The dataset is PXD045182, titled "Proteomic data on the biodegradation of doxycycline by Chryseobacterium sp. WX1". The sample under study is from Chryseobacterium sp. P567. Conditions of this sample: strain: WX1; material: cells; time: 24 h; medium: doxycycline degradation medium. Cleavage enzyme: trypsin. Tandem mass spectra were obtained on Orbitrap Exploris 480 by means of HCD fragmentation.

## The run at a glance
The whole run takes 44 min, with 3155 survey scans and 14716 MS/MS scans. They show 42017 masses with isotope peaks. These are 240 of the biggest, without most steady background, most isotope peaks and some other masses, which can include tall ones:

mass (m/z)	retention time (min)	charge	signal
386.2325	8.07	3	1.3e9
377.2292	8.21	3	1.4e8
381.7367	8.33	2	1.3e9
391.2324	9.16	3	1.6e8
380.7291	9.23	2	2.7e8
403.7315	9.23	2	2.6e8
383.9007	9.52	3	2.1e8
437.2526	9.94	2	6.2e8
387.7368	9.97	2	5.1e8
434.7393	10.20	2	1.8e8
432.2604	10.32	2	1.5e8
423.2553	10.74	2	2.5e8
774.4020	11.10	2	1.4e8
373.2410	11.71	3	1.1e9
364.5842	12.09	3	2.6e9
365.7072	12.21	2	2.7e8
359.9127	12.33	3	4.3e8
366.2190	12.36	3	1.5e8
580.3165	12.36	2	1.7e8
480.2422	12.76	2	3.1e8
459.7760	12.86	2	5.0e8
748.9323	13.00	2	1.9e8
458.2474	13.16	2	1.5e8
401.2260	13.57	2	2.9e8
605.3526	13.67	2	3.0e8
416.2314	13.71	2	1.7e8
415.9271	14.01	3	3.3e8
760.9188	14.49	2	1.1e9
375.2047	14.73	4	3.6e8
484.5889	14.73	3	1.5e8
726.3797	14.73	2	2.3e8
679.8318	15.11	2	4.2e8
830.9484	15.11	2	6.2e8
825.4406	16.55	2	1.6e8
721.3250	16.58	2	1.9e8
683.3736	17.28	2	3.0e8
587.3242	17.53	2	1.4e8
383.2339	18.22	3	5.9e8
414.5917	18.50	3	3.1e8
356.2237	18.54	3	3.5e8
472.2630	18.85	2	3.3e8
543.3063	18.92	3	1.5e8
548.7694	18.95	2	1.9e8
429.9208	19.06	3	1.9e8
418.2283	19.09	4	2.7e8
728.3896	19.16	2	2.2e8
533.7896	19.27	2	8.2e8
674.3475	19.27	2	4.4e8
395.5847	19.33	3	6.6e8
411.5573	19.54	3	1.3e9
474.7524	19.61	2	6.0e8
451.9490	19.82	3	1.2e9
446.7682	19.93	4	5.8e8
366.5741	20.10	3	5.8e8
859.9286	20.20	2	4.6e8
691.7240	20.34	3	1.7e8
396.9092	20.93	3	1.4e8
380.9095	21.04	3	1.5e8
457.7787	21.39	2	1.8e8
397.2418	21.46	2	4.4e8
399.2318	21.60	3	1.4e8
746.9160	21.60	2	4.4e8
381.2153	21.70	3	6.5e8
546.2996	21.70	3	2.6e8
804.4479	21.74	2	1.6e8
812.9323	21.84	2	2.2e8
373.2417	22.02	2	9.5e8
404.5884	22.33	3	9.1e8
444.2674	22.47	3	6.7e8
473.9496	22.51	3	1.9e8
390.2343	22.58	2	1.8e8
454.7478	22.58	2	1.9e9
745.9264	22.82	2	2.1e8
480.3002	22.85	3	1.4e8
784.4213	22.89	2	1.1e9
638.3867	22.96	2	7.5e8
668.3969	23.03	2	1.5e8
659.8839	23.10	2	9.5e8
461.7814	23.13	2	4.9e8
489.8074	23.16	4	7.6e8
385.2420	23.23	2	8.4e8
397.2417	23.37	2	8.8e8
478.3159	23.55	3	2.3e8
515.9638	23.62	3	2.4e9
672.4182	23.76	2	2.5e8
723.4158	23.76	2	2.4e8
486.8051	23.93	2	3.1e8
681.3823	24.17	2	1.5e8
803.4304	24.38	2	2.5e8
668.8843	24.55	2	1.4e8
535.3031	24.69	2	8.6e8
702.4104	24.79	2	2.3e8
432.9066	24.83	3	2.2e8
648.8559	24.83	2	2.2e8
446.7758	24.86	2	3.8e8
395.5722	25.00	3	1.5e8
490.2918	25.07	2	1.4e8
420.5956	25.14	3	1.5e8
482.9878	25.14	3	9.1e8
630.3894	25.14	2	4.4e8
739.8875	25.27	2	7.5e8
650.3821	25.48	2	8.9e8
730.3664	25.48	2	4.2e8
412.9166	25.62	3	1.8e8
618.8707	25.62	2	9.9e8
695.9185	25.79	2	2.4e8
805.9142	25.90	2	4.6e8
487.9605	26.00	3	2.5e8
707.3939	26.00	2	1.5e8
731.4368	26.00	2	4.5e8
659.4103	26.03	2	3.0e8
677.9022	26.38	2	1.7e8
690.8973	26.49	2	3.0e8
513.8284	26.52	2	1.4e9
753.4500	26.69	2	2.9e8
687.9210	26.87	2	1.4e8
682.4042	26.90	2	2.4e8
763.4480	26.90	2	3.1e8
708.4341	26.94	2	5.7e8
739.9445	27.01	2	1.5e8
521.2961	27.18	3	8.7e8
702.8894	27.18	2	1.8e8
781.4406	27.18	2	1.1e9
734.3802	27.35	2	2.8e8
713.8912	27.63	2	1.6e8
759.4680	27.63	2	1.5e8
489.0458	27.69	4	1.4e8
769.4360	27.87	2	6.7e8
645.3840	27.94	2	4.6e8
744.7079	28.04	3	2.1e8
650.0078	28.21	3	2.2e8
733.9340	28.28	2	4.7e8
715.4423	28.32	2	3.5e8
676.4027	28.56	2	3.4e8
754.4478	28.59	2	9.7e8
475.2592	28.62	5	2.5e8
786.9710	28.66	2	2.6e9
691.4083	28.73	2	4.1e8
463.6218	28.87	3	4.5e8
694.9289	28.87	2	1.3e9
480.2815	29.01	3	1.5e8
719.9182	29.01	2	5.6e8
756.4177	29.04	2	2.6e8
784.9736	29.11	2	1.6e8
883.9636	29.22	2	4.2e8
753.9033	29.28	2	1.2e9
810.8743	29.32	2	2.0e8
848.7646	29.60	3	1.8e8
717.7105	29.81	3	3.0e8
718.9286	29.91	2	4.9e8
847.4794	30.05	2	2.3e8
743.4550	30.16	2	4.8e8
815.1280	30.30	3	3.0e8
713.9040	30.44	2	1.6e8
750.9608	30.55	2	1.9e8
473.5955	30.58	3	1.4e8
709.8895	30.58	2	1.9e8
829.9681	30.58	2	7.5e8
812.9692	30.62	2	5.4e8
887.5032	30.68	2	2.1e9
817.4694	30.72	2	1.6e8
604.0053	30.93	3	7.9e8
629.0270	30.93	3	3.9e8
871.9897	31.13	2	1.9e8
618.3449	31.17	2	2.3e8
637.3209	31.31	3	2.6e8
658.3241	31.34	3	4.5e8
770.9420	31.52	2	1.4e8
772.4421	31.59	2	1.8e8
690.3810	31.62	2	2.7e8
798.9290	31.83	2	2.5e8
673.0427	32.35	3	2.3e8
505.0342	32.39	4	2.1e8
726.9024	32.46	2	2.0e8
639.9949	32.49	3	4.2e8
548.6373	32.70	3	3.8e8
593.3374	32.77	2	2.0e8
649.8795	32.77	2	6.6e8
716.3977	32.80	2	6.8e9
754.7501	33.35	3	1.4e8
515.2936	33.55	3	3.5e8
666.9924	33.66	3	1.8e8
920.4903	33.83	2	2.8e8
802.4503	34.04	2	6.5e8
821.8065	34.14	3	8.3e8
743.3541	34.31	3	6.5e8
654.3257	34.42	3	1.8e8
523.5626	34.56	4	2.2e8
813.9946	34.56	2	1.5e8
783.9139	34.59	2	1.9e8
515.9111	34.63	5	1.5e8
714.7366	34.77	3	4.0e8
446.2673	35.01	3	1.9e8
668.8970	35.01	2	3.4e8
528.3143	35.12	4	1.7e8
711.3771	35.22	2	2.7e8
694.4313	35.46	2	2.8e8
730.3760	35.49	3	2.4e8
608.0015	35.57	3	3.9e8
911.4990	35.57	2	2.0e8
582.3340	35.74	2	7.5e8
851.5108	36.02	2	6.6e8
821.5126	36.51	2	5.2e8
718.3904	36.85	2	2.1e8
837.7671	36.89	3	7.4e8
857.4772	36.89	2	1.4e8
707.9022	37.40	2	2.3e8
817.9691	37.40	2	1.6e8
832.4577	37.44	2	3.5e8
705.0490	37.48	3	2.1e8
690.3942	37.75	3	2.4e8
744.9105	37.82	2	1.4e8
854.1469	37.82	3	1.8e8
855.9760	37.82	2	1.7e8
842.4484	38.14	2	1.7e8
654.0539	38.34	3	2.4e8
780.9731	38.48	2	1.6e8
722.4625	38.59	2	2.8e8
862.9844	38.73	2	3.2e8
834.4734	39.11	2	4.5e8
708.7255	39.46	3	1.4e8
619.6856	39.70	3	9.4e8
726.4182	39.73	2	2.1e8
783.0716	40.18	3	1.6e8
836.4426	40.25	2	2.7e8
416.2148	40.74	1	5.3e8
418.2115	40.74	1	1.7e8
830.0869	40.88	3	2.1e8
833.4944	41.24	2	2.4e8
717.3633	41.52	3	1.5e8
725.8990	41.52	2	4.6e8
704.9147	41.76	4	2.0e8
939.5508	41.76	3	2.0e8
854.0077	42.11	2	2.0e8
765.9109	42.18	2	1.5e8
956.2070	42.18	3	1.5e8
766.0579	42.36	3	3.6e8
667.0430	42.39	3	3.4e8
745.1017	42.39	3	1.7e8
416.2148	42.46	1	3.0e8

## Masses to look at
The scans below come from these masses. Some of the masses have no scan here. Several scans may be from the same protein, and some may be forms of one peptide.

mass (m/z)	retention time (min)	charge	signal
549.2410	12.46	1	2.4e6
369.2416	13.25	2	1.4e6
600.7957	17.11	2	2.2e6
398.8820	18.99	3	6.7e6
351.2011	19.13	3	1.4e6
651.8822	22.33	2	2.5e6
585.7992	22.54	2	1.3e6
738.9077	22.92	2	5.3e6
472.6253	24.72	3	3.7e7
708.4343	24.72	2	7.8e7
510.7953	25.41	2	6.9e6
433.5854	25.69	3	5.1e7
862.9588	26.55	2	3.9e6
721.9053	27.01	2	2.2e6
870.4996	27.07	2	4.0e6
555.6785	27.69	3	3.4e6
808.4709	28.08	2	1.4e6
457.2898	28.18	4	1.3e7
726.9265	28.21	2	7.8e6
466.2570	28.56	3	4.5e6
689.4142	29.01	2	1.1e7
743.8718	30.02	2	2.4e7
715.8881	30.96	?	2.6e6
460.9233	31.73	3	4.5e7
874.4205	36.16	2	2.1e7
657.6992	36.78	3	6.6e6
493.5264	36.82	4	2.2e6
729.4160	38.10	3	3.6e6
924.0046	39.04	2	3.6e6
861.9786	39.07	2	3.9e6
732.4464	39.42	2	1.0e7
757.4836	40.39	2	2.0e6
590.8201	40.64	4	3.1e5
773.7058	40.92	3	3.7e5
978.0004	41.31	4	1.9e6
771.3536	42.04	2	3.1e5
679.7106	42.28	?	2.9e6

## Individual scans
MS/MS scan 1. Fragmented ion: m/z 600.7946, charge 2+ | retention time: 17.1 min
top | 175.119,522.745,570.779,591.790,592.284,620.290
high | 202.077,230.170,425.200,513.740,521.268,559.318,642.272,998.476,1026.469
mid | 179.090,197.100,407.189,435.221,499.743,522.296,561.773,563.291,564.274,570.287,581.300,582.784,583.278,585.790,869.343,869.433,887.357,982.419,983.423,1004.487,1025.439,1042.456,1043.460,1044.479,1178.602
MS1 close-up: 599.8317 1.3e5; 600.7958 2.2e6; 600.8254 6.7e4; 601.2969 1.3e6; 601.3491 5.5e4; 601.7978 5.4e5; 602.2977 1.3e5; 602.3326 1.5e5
Sequence: unknown

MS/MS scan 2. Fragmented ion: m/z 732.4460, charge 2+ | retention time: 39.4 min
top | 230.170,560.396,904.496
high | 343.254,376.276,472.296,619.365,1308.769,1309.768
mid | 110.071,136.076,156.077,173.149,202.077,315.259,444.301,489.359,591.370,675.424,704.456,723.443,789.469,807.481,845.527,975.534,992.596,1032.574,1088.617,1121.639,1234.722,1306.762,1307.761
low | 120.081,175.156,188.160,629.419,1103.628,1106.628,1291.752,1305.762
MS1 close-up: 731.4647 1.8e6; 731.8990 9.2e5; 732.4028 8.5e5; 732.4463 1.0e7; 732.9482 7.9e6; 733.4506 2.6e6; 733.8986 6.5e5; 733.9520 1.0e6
Sequence: (tmt)-IEFLGN(deam)ALK(tmt)
Match probability: 99%
Marked peaks:
560.40,y3
230.17,intact tag
904.50,b6
472.30,b2
376.28,y1
619.37,b3
343.25,b1
315.26,a1
1121.64,y8
489.36,y2
992.60,y7
675.42,y4
845.53,y6
975.53,b7
789.47,b5
591.37,a3
444.30,a2
1088.62,b8
723.44,precursor-H2O(2+)
1103.63,y8-H2O
120.08,immonium F

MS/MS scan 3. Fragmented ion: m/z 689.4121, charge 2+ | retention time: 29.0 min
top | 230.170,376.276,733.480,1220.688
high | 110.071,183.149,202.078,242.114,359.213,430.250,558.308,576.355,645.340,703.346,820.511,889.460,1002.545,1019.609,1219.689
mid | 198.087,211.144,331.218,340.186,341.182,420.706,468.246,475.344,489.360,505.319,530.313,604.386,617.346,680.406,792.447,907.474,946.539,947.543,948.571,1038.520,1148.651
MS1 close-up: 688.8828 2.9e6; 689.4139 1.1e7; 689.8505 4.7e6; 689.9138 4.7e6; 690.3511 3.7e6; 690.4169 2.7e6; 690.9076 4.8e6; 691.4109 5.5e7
Sequence: (tmt)-EAQSPFLK(tmt)
Match probability: 99%
Marked peaks:
230.17,intact tag
376.28,y1
733.48,y4
558.31,b3
645.34,b4
359.21,b1
820.51,y5
1019.61,y7
430.25,b2
1002.55,b7
889.46,b6
331.22,a1
489.36,y2
617.35,a4
948.57,y6
680.41,precursor-H2O(2+)
530.31,a3

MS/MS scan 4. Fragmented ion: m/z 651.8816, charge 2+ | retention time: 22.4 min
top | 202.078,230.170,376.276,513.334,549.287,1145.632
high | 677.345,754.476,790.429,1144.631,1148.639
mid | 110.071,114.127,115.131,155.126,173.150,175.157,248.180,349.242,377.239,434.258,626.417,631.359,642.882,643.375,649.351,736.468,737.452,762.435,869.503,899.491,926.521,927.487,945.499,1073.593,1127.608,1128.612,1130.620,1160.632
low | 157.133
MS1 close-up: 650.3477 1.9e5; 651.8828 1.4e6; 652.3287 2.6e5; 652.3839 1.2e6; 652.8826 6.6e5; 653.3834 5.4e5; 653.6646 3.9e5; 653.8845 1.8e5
Sequence: (tmt)-FGENIHK(tmt)
Match probability: 65%
Marked peaks:
230.17,intact tag
376.28,y1
513.33,y2
790.43,b5
677.35,b4
927.49,b6
926.52,y6
762.44,a5
626.42,y3
377.24,b1
899.49,a6
110.07,immonium H
642.88,precursor-H2O(2+)
349.24,a1
434.26,b2
869.50,y5
649.35,a4

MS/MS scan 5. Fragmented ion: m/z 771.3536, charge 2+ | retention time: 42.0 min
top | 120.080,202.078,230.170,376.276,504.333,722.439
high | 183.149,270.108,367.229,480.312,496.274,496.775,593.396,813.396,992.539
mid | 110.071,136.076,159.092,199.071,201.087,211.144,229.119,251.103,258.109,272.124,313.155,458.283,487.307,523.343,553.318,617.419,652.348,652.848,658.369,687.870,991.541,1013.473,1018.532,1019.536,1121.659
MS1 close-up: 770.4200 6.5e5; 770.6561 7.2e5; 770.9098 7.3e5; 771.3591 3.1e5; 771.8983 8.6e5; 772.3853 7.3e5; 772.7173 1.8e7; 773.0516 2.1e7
Sequence: (tmt)-GYFSEAESEFF
Match probability: 50%
Marked peaks:
230.17,intact tag
120.08,immonium F
813.40,b5
136.08,immonium Y
1013.47,b7
313.16,y2

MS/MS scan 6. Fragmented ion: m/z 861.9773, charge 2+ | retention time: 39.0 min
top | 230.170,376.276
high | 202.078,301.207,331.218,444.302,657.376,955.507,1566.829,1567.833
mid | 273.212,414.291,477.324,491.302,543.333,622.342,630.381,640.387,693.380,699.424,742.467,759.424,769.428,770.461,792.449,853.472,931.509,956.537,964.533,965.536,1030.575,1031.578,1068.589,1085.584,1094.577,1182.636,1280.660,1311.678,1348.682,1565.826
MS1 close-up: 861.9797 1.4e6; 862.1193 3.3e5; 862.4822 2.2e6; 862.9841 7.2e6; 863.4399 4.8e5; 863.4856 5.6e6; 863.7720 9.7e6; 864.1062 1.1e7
Sequence: (tmt)-TLWETAVAMDK(tmt)
Match probability: 99%
Marked peaks:
230.17,intact tag
376.28,y1
444.30,b2
331.22,b1
693.38,y4
759.42,b4
630.38,b3
931.51,b6
1031.58,b7 isotope
965.54,y7 isotope
622.34,y3
491.30,y2
853.47,precursor-NH3(2+)
1030.58,b7
792.45,y5
964.53,y7

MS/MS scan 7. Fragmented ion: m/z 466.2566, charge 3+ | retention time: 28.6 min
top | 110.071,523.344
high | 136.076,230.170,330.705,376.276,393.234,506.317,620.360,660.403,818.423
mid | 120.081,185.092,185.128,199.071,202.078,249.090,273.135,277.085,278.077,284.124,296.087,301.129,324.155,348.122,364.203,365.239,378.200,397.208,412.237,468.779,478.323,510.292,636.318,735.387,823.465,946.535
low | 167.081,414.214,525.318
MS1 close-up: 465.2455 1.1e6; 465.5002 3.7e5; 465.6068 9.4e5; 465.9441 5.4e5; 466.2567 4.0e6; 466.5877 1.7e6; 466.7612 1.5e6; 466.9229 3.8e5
Sequence: M(ox)EALIYHFK(tmt)
Match probability: 99%
Marked peaks:
523.34,y2
110.07,immonium H
376.28,y1
330.71,y3(2+)
506.32,y2-NH3
230.17,intact tag
660.40,y3
136.08,immonium Y
823.47,y4
412.24,y4(2+)
301.13,int(YH)
120.08,immonium F
249.09,a2
348.12,b3
273.14,int(YH-CO)
397.21,b4-CH4SO
468.78,y5(2+)
185.13,int(AL)
284.12,b3-CH4SO
510.29,b5-CH4SO
277.09,b2
525.32,y6(2+)
414.21,int(IYH)

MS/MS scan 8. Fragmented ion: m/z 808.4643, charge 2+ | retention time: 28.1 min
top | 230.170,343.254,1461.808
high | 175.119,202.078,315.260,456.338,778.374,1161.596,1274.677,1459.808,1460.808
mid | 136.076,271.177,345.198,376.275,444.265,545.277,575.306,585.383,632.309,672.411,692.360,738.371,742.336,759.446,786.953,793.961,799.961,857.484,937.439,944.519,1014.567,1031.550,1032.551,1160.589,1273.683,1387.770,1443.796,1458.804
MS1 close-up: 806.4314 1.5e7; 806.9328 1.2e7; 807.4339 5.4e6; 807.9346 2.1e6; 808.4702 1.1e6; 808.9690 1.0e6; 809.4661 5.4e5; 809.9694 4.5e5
Sequence: (tmt)-LIESSPGTVSQIR
Match probability: 99%
Marked peaks:
230.17,intact tag
343.25,b1
175.12,y1
315.26,a1
456.34,b2
585.38,b3
1032.55,y10 isotope
857.48,y8
1160.59,y11
1031.55,y10
759.45,b5
672.41,b4
1273.68,y12
1014.57,b8
271.18,y2-NH3
944.52,y9

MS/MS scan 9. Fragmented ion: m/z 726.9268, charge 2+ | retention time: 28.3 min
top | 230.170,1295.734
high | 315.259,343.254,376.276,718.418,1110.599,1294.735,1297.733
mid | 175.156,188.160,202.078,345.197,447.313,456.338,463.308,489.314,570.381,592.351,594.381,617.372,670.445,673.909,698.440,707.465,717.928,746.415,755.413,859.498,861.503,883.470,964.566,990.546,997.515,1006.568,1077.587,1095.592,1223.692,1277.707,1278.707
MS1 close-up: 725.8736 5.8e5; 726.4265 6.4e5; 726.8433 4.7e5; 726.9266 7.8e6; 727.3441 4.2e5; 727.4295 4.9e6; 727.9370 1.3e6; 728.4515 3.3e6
Sequence: (tmt)-ILNQYESK(tmt)
Match probability: 99%
Marked peaks:
230.17,intact tag
343.25,b1
1110.60,y7
315.26,a1
376.28,y1
718.42,precursor-NH3(2+)
463.31,y2
997.52,y6
456.34,b2
755.41,y4
570.38,b3
698.44,b4
592.35,y3
990.55,b6
883.47,y5
1077.59,b7
717.93,precursor-H2O(2+)
861.50,b5
670.45,a4

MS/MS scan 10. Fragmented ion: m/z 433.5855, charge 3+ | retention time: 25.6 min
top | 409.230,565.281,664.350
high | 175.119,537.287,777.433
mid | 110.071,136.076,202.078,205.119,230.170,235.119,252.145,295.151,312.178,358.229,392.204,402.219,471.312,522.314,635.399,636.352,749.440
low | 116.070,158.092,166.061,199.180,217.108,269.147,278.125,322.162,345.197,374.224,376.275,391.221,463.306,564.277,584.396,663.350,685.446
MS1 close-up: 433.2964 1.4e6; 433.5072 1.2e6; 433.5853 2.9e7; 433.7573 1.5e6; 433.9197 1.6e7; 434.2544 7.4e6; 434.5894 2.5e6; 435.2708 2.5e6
Sequence: (tmt)-DGYVLIPHR
Match probability: 99%
Marked peaks:
409.23,y3
664.35,b4
565.28,b3
175.12,y1
777.43,b5
537.29,a3
522.31,y4
635.40,y5
636.35,a4
402.22,b2
205.12,y3(2+)
235.12,int(PH)
392.20,y3-NH3
312.18,y2
136.08,immonium Y
110.07,immonium H
295.15,y2-NH3
749.44,a5
230.17,intact tag
391.22,y3-H2O
158.09,y1-NH3
345.20,b1
374.22,a2

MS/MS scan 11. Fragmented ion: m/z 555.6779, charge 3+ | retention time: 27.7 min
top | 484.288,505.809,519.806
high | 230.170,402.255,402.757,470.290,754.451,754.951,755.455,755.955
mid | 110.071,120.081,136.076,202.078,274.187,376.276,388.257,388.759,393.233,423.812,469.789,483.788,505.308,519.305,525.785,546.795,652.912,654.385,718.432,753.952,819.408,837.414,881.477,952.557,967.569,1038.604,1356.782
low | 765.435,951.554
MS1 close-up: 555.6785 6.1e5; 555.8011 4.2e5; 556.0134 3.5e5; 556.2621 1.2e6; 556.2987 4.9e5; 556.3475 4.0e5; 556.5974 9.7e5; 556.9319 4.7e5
Sequence: (tmt)-MTVEEIK(tmt)K(tmt)
Match probability: 90%
Marked peaks:
230.17,intact tag
376.28,y1
652.91,y7(2+)
423.81,y3(2+)
819.41,b5

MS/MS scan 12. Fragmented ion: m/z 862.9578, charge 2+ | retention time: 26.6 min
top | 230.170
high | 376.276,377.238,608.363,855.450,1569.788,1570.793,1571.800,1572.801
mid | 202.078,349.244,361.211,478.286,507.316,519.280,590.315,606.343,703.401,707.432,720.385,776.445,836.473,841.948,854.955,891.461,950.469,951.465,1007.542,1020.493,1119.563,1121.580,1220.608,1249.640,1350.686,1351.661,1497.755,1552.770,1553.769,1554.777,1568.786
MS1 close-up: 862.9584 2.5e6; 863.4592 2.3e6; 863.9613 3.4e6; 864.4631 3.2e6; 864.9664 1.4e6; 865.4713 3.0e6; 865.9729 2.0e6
Sequence: (tmt)-MSAAIMN(deam)GNTQK(tmt)
Match probability: 85%
Marked peaks:
230.17,intact tag
376.28,y1
776.45,y5
590.32,b4
703.40,b5
361.21,b1
519.28,b3

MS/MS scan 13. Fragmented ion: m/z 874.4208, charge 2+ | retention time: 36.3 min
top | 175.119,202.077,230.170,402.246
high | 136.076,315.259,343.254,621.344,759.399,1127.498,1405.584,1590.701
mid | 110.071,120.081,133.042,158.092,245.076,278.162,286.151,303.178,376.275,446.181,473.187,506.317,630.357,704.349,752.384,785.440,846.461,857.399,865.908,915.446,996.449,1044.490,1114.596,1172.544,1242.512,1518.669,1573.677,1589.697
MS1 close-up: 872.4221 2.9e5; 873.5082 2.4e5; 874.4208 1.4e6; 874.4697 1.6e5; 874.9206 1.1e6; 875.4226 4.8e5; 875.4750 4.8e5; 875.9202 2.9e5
Sequence: (tmt)-IYDMYEQIC(cam)GAR
Match probability: 99%
Marked peaks:
230.17,intact tag
175.12,y1
1127.50,y9
1405.58,y11
621.34,b3
343.25,b1
136.08,immonium Y
315.26,a1
286.15,y3-NH3
1044.49,b6
915.45,b5
752.38,b4
704.35,y6
1242.51,y10
1172.54,b7
996.45,y8
506.32,b2
303.18,y3
446.18,y4-NH3
158.09,y1-NH3
865.91,precursor-NH3(2+)
133.04,immonium C(cam)

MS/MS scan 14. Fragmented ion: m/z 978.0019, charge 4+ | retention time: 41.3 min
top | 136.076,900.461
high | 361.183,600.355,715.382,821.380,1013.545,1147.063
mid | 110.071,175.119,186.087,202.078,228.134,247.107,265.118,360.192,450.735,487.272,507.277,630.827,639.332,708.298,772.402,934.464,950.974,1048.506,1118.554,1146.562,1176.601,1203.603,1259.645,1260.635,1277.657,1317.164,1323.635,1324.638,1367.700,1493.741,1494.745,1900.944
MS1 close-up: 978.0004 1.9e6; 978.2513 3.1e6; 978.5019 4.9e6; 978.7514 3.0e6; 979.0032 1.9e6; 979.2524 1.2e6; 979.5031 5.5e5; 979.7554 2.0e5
Sequence: (tmt)-EQIDGQLYTLNLGPTHPATHGIFQNILTMDGER
Match probability: 99%
Marked peaks:
900.46,b6
136.08,immonium Y
1013.55,b7
361.18,y3
715.38,b4
821.38,y7
1147.06,y21(2+) isotope
600.36,b3
110.07,immonium H
1260.64,b9-NH3
708.30,y6
487.27,b2
1176.60,b8
175.12,y1
1324.64,y11 isotope
772.40,b5
1323.64,y11
1048.51,y9
1146.56,y21(2+)
1494.75,y13 isotope
228.13,int(LN)
247.11,int(YT-H2O)
186.09,int(GQ)
1493.74,y13
265.12,int(YT)
1259.65,b9-H2O
1277.66,b9
934.46,y8

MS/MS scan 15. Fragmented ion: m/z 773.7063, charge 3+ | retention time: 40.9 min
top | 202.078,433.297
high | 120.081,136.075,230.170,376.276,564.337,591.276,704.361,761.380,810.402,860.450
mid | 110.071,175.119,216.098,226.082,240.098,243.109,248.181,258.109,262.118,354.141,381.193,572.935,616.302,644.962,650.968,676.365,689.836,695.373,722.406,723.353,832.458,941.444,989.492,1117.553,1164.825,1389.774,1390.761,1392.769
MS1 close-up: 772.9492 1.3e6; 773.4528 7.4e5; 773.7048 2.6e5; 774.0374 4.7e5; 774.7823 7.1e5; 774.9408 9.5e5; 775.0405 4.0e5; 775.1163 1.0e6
Sequence: (tmt)-C(cam)SNIGVEQNFMDMMGK(tmt)
Match probability: 99%
Marked peaks:
433.30,y2
761.38,b5
230.17,intact tag
120.08,immonium F
860.45,b6
564.34,y3
810.40,y5
376.28,y1
591.28,b3
704.36,b4
695.37,y4
989.49,b7
941.44,y6
240.10,int(EQ-H2O)
832.46,a6
1117.55,b8
243.11,int(QN)
676.37,a4
262.12,int(NF)
258.11,int(EQ)

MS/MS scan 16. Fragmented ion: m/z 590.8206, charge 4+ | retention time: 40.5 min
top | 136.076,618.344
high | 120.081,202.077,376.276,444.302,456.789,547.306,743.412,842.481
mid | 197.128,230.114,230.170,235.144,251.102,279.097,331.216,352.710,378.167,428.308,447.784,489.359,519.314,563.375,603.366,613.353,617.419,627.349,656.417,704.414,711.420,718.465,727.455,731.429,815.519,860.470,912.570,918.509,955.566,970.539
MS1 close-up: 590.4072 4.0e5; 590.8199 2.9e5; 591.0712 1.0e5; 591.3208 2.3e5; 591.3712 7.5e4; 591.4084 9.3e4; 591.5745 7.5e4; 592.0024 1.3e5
Sequence: (tmt)-PGYAIEYDYFPPTQLK(tmt)
Match probability: 99%
Marked peaks:
136.08,immonium Y
618.34,b4
456.79,y6(2+)
376.28,y1
120.08,immonium F
547.31,b3
230.17,intact tag
489.36,y2
731.43,b5
860.47,b6
912.57,y6
815.52,y5
447.78,y6-H2O(2+)
617.42,y3
279.10,int(YD)
519.31,a3
718.47,y4
251.10,int(YD-CO)
230.11,int(TQ)

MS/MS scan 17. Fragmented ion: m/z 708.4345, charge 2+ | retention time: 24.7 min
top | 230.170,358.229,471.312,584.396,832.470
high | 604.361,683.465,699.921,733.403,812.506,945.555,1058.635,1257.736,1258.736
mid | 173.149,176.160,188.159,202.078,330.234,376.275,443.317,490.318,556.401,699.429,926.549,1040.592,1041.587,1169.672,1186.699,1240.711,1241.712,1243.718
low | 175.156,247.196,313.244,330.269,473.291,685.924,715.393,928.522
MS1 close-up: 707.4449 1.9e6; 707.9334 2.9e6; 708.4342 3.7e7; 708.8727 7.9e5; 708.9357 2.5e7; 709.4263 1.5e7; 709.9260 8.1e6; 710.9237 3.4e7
Sequence: (tmt)-QLIVENNK(tmt)
Match probability: 99%
Marked peaks:
230.17,intact tag
358.23,b1
471.31,b2
584.40,b3
832.47,y5
733.40,y4
1058.64,y7
945.56,y6
699.92,precursor-NH3(2+)
683.47,b4
604.36,y3
812.51,b5
330.23,a1
376.28,y1
490.32,y2
443.32,a2
926.55,b6
556.40,a3
699.43,precursor-H2O(2+)
1040.59,b7
715.39,y4-H2O
928.52,y6-NH3

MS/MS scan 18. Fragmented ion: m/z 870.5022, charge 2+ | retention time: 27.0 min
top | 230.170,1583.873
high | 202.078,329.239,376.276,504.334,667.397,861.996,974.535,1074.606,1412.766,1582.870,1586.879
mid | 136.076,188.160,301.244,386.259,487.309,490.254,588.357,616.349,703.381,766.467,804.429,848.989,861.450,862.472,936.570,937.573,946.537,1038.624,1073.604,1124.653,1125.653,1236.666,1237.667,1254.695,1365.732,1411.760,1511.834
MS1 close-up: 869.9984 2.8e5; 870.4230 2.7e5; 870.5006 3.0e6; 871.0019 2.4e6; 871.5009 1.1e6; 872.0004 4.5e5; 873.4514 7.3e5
Sequence: (tmt)-VGTESTGIVYQK(tmt)
Match probability: 99%
Marked peaks:
230.17,intact tag
376.28,y1
667.40,y3
329.24,b1
974.54,b8
504.33,y2
301.24,a1
861.45,b7
616.35,b4
766.47,y4
1073.60,b9
937.57,y6 isotope
487.31,b3
936.57,y6
386.26,b2
1124.65,y8
703.38,b5
946.54,a8
1411.76,y11
804.43,b6
1236.67,b10
588.36,a4
136.08,immonium Y

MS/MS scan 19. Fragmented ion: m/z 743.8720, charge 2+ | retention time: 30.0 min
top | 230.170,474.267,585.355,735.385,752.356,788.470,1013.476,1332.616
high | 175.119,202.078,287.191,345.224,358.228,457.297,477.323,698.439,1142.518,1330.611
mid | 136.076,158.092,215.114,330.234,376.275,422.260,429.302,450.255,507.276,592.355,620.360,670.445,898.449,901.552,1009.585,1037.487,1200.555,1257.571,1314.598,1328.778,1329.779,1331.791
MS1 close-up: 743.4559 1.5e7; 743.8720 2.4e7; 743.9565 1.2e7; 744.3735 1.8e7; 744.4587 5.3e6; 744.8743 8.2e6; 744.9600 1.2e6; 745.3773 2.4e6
Sequence: (tmt)-GYGLDYDELGR
Match probability: 99%
Marked peaks:
735.39,b5
752.36,y6
474.27,y4
1013.48,b7
230.17,intact tag
1142.52,b8
175.12,y1
345.22,y3
287.19,b1
136.08,immonium Y
158.09,y1-NH3
620.36,b4
215.11,y2-NH3
1037.49,y9
507.28,b3
450.26,b2
422.26,a2
1200.56,y10
898.45,b6

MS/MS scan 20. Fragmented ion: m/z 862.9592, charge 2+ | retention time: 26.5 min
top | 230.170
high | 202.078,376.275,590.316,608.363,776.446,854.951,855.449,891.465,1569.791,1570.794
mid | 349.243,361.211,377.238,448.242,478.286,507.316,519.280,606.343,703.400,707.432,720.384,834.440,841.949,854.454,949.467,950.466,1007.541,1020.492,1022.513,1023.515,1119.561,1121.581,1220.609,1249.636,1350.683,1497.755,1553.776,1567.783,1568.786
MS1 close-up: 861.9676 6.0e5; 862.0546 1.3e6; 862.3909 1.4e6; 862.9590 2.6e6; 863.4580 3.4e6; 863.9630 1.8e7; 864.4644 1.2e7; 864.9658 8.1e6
Same precursor as scan 12 and at about the same time. Shared peaks include that scan's b1, b3, b4, b5, y1 and y5.
Sequence: (tmt)-MSAAIMN(deam)GNTQK(tmt)
Match probability: 99%
Marked peaks:
230.17,intact tag
376.28,y1
776.45,y5
590.32,b4
891.47,y6
703.40,b5
950.47,b7 isotope
949.47,b7
519.28,b3
1023.52,y7 isotope
361.21,b1
1022.51,y7
448.24,b2
834.44,b6

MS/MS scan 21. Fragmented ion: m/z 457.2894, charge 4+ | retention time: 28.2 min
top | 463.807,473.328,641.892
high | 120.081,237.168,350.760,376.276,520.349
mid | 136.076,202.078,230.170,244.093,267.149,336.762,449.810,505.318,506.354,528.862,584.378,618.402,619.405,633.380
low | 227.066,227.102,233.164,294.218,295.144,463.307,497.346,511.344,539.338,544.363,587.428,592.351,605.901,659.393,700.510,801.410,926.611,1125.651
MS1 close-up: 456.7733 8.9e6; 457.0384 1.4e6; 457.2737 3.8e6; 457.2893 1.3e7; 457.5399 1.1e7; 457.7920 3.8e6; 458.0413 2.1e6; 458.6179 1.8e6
Sequence: (tmt)-K(tmt)IPEIQDAPK(tmt)
Match probability: 99%
Marked peaks:
463.81,b4(2+)
473.33,y2
641.89,b7(2+)
376.28,y1
237.17,y2(2+)
520.35,b5(2+)
350.76,b2(2+)
230.17,intact tag
584.38,b6(2+)
633.38,b7-NH3(2+)
244.09,int(QD)
544.36,y3
659.39,y4
294.22,b1(2+)
587.43,b1
700.51,b2
227.10,int(PE)
926.61,b4
511.34,b5-H2O(2+)

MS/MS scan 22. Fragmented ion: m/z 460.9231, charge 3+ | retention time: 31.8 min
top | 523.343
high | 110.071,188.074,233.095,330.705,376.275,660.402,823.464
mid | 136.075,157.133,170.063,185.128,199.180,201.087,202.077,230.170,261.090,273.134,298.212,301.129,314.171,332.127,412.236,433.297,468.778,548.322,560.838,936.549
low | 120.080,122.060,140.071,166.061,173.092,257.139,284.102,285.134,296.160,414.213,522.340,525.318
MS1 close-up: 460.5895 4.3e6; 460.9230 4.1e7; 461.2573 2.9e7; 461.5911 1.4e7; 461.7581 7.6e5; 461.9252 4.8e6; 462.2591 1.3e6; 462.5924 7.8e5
Against scan 7, this peptide measures about 16.00 Da lighter. Shared peaks include scan 7's y1, y2, y3, y3(2+), y4, y4(2+), y5(2+) and y6(2+). Moved by the same mass: scan 7's b2 to 261.09, b3 to 332.13.
Sequence: MEALIYHFK(tmt)
Match probability: 99%
Marked peaks:
523.34,y2
330.71,y3(2+)
660.40,y3
376.28,y1
110.07,immonium H
823.46,y4
233.10,a2
201.09,int(EA)
261.09,b2
412.24,y4(2+)
301.13,int(YH)
185.13,int(AL)
314.17,int(EAL)
230.17,intact tag
136.08,immonium Y
157.13,int(AL-CO)
560.84,y7(2+)
273.13,int(YH-CO)
298.21,int(ALI)
468.78,y5(2+)
936.55,y5
332.13,b3
173.09,int(EA-CO)
414.21,int(IYH)
257.14,int(HF-CO)
285.13,int(HF)
525.32,y6(2+)
120.08,immonium F
296.16,int(EAL-H2O)

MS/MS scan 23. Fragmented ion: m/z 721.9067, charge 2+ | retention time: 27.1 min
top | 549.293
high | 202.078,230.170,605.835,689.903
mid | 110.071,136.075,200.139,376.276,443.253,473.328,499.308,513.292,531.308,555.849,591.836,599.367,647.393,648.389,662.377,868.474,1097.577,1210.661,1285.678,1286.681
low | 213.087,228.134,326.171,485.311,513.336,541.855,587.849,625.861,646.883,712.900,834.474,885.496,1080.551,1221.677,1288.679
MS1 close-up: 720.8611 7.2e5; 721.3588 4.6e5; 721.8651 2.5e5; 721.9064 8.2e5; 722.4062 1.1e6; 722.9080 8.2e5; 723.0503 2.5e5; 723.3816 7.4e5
Sequence: (tmt)-IREEQPDLLT
Match probability: 50%
Marked peaks:
549.29,b7(2+)
605.84,b8(2+)
230.17,intact tag
1097.58,b7
662.38,b9(2+)
1210.66,b8
443.25,b5(2+)
868.47,b5-NH3
885.50,b5
213.09,int(PD)
712.90,precursor-H2O(2+)
1080.55,b7-NH3
326.17,int(PDL)

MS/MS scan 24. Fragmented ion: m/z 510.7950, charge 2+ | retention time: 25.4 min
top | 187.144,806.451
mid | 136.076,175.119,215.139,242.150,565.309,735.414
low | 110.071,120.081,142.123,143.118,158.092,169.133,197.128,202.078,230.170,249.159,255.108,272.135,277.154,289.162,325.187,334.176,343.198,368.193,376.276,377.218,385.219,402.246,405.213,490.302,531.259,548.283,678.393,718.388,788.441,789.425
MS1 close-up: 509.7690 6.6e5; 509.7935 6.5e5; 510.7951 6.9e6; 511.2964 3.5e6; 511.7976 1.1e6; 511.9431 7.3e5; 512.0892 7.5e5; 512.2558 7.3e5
Sequence: TIAGLYLNR
Match probability: 99%
Marked peaks:
187.14,a2
806.45,y7
735.41,y6
215.14,b2
565.31,y4
175.12,y1
136.08,immonium Y
242.15,int(IAG)
272.14,y2-NH3
402.25,y3
678.39,y5
385.22,y3-NH3
405.21,int(AGLY)
789.43,y7-NH3
289.16,y2
249.16,int(LY-CO)
334.18,int(GLY)
277.15,int(LY)
548.28,y4-NH3
158.09,y1-NH3
197.13,b2-H2O
325.19,b4-H2O
343.20,b4
718.39,y6-NH3

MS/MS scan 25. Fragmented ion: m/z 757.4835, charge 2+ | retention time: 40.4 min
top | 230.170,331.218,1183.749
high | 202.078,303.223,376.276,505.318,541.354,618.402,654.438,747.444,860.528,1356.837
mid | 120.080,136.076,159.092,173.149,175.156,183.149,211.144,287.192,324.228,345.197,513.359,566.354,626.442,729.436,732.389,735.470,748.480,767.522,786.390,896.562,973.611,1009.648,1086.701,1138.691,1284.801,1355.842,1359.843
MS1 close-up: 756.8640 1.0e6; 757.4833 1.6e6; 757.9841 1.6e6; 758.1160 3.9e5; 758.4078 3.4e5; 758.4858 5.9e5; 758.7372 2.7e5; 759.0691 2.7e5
Sequence: (tmt)-TPLIIELEK(tmt)
Match probability: 99%
Marked peaks:
331.22,b1
1183.75,y8
230.17,intact tag
860.53,y5
747.44,y4
376.28,y1
303.22,a1
618.40,y3
654.44,b4
505.32,y2
541.35,b3
211.14,int(PL)
973.61,y6
896.56,b6
748.48,precursor-H2O(2+)
767.52,b5
324.23,int(PLI)
183.15,int(PL-CO)
1009.65,b7
729.44,y4-H2O
513.36,a3
1138.69,b8
626.44,a4
566.35,int(PLIIE)
1086.70,y7

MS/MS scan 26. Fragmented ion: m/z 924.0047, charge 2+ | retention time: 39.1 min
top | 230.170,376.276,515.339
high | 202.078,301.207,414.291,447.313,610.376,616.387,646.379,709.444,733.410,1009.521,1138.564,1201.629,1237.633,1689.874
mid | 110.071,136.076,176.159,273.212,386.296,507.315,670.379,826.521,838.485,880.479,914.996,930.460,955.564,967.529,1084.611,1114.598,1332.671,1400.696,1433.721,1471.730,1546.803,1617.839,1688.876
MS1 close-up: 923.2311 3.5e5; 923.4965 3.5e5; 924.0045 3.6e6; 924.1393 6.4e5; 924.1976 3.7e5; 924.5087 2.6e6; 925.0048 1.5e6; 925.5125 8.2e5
Sequence: (tmt)-ALTMSFEEVYAK(tmt)
Match probability: 99%
Marked peaks:
230.17,intact tag
376.28,y1
515.34,b3
301.21,b1
1138.56,b8
610.38,y3
447.31,y2
414.29,b2
1237.63,b9
646.38,b4
709.44,y4
1009.52,b7
733.41,b5
1201.63,y8
1433.72,y10
273.21,a1
967.53,y6
838.49,y5
915.00,precursor-H2O(2+)
1332.67,y9
1400.70,b10
1114.60,y7
880.48,b6
1546.80,y11
1471.73,b11
136.08,immonium Y
386.30,a2

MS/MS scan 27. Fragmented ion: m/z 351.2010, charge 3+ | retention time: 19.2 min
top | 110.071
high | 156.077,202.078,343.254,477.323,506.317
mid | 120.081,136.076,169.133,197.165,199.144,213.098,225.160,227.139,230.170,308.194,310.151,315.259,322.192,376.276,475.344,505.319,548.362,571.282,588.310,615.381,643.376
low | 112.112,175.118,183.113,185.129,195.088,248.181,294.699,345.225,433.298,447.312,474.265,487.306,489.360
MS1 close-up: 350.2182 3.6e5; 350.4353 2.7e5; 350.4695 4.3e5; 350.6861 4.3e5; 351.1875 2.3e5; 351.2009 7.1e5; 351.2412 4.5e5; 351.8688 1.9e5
Sequence: (tmt)-IYHVPGH
Match probability: 98%
Marked peaks:
110.07,immonium H
506.32,b2
156.08,y1
343.25,b1
213.10,y2
230.17,intact tag
310.15,y3
136.08,immonium Y
643.38,b3
322.19,b3(2+)
315.26,a1
615.38,a3
195.09,y2-H2O

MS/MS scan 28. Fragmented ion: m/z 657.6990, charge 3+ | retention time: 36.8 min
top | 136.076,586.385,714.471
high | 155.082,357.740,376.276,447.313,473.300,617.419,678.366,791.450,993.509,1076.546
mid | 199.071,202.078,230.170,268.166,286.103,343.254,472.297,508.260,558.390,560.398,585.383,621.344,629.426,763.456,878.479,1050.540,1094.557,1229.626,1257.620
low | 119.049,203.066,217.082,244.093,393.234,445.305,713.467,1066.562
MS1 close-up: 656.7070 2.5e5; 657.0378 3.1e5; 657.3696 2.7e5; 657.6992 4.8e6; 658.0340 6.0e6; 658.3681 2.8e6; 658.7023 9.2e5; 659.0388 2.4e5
Sequence: (tmt)-YDLGLSDTYPGLAK(tmt)
Match probability: 99%
Marked peaks:
714.47,y5
136.08,immonium Y
447.31,y2
617.42,y4
678.37,b4
993.51,b7
791.45,b5
357.74,y5(2+)
376.28,y1
155.08,int(PG)
1076.55,b8-H2O
230.17,intact tag
1094.56,b8
508.26,b2
560.40,y3
878.48,b6
621.34,b3
268.17,int(PGL)
763.46,a5
1229.63,a9
199.07,int(DT-H2O)
1257.62,b9
393.23,b1
203.07,int(SD)
1066.56,a8
217.08,int(DT)

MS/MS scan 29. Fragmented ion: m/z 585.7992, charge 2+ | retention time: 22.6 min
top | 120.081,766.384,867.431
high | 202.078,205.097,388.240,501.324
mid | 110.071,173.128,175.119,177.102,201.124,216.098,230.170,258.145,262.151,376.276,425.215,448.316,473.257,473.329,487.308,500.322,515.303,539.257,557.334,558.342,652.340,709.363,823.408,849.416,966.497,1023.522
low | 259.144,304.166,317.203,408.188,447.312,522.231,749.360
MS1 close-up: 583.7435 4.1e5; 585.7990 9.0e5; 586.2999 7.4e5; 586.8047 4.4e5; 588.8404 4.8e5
Sequence: FGVTGGLNYSR
Match probability: 99%
Marked peaks:
867.43,y8
766.38,y7
120.08,immonium F
205.10,b2
709.36,y6
1023.52,y10
175.12,y1
539.26,y4
177.10,a2
425.22,y3
258.15,int(GVT)
966.50,y9
201.12,int(VT)
652.34,y5
173.13,int(VT-CO)
849.42,y8-H2O
216.10,int(TGG)
262.15,y2
522.23,y4-NH3
304.17,b3
749.36,y7-NH3
408.19,y3-NH3

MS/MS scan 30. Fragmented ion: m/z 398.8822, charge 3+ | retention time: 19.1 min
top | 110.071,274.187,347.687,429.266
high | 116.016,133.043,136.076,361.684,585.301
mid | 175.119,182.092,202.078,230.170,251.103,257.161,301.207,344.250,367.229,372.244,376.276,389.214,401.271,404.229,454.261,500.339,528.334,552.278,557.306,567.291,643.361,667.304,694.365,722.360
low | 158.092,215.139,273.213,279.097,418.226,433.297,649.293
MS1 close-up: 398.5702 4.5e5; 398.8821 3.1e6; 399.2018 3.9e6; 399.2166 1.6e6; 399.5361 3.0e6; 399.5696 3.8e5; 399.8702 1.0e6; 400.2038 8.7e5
Sequence: (tmt)-AAGVDYDVR
Match probability: 99%
Marked peaks:
429.27,b3
274.19,y2
136.08,immonium Y
372.24,b2
389.21,y3
667.30,y5
175.12,y1
251.10,int(DY-CO)
528.33,b4
643.36,b5
552.28,y4
230.17,intact tag
500.34,a4
301.21,b1
401.27,a3
257.16,y2-NH3
344.25,a2
273.21,a1
158.09,y1-NH3
279.10,int(DY)
649.29,y5-H2O

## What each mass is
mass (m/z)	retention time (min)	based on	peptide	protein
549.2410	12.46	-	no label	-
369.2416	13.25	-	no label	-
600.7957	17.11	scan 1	no label	-
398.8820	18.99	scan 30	(tmt)-AAGVDYDVR	nuoD
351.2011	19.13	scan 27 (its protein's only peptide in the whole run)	(tmt)-IYHVPGH	MBL fold metallo-hydrolase (A0A411DK82) (rests on one peptide)
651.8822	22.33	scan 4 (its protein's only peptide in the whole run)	(tmt)-FGENIHK(tmt) (uncertain)	Activator of Hsp90 ATPase homologue 1/2-like C-terminal domain-containing protein (A0A0N0ZX30), if the peptide is right (rests on one peptide)
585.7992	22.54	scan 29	FGVTGGLNYSR	PorT family protein (A0A411DJL2)
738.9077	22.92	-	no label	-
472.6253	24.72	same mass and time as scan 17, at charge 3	(tmt)-QLIVENNK(tmt)	mnmG
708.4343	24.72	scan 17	(tmt)-QLIVENNK(tmt)	mnmG
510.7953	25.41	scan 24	TIAGLYLNR	mltG
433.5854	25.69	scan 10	(tmt)-DGYVLIPHR	mltG
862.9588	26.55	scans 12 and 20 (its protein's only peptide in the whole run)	(tmt)-MSAAIMN(deam)GNTQK(tmt)	Isoaspartyl peptidase (A0A411DQJ3) (rests on one peptide)
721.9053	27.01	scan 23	(tmt)-IREEQPDLLT (only a guess)	ribonucleoside-diphosphate reductase (A0A5R9PML1), if the peptide is right
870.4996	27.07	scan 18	(tmt)-VGTESTGIVYQK(tmt)	Hypoxanthine phosphoribosyltransferase (A0A1Z3VXB9)
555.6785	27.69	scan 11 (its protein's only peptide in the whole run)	(tmt)-MTVEEIK(tmt)K(tmt)	3-ketoacyl-ACP reductase (A0A411DQZ3) (rests on one peptide)
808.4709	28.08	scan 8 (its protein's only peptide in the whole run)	(tmt)-LIESSPGTVSQIR	radA (rests on one peptide)
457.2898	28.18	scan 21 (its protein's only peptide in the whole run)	(tmt)-K(tmt)IPEIQDAPK(tmt)	truB (rests on one peptide)
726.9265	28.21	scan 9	(tmt)-ILNQYESK(tmt)	nuoD
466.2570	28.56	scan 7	M(ox)EALIYHFK(tmt)	nuoD
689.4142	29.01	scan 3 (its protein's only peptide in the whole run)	(tmt)-EAQSPFLK(tmt)	Peptidase M16 (A0A0N0IWD5) (rests on one peptide)
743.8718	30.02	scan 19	(tmt)-GYGLDYDELGR	Hypoxanthine phosphoribosyltransferase (A0A1Z3VXB9)
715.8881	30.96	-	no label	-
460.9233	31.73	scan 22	MEALIYHFK(tmt)	nuoD
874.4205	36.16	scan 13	(tmt)-IYDMYEQIC(cam)GAR	nuoD
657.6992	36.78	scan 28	(tmt)-YDLGLSDTYPGLAK(tmt)	PorT family protein (A0A411DJL2)
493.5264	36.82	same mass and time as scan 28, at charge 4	(tmt)-YDLGLSDTYPGLAK(tmt)	PorT family protein (A0A411DJL2)
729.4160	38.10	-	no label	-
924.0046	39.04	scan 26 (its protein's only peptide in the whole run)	(tmt)-ALTMSFEEVYAK(tmt)	ABC transporter substrate-binding protein (A0A411DU07) (rests on one peptide)
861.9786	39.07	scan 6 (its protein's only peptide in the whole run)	(tmt)-TLWETAVAMDK(tmt)	Serine/threonine protein phosphatase (A0A411DS77) (rests on one peptide)
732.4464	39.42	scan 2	(tmt)-IEFLGN(deam)ALK(tmt)	ribonucleoside-diphosphate reductase (A0A5R9PML1)
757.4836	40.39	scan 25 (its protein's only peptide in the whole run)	(tmt)-TPLIIELEK(tmt)	Alpha-amlyase (A0A411DLZ1) (rests on one peptide)
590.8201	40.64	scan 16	(tmt)-PGYAIEYDYFPPTQLK(tmt)	mnmG
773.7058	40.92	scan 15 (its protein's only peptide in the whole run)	(tmt)-C(cam)SNIGVEQNFMDMMGK(tmt)	META domain-containing protein (A0A411DMH5) (rests on one peptide)
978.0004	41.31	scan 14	(tmt)-EQIDGQLYTLNLGPTHPATHGIFQNILTMDGER	nuoD
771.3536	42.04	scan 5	(tmt)-GYFSEAESEFF (uncertain)	PorT family protein (A0A411DJL2), if the peptide is right
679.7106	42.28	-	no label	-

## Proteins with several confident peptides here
- Scans 7, 9, 13, 14, 22 and 30: 5 peptides of NADH-quinone oxidoreductase subunit D (nuoD, A0A411DPH3, Chryseobacterium indologenes). These scans cover residues 9-49, 154-165, 239-247 and 319-327 of its 407 residues.
- Scans 10 and 24: 2 peptides of Endolytic murein transglycosylase (mltG, A0A411DM23, Chryseobacterium indologenes). These scans cover residues 35-43 and 221-229 of its 341 residues.
- Scans 16 and 17: 2 peptides of tRNA uridine 5-carboxymethylaminomethyl modification enzyme MnmG (mnmG, A0AAD0YXM6, Chryseobacterium indologenes). These scans cover residues 126-133 and 337-352 of its 620 residues.
- Scans 18 and 19: 2 peptides of Hypoxanthine phosphoribosyltransferase (EG352_20885, A0A1Z3VXB9, Chryseobacterium indologenes). These scans cover residues 75-86 and 159-169 of its 184 residues.
- Scans 28 and 29: 2 peptides of PorT family protein (EU348_04925, A0A411DJL2, Chryseobacterium indologenes). These scans cover residues 27-37 and 187-200 of its 223 residues. Scan 5 may belong here too.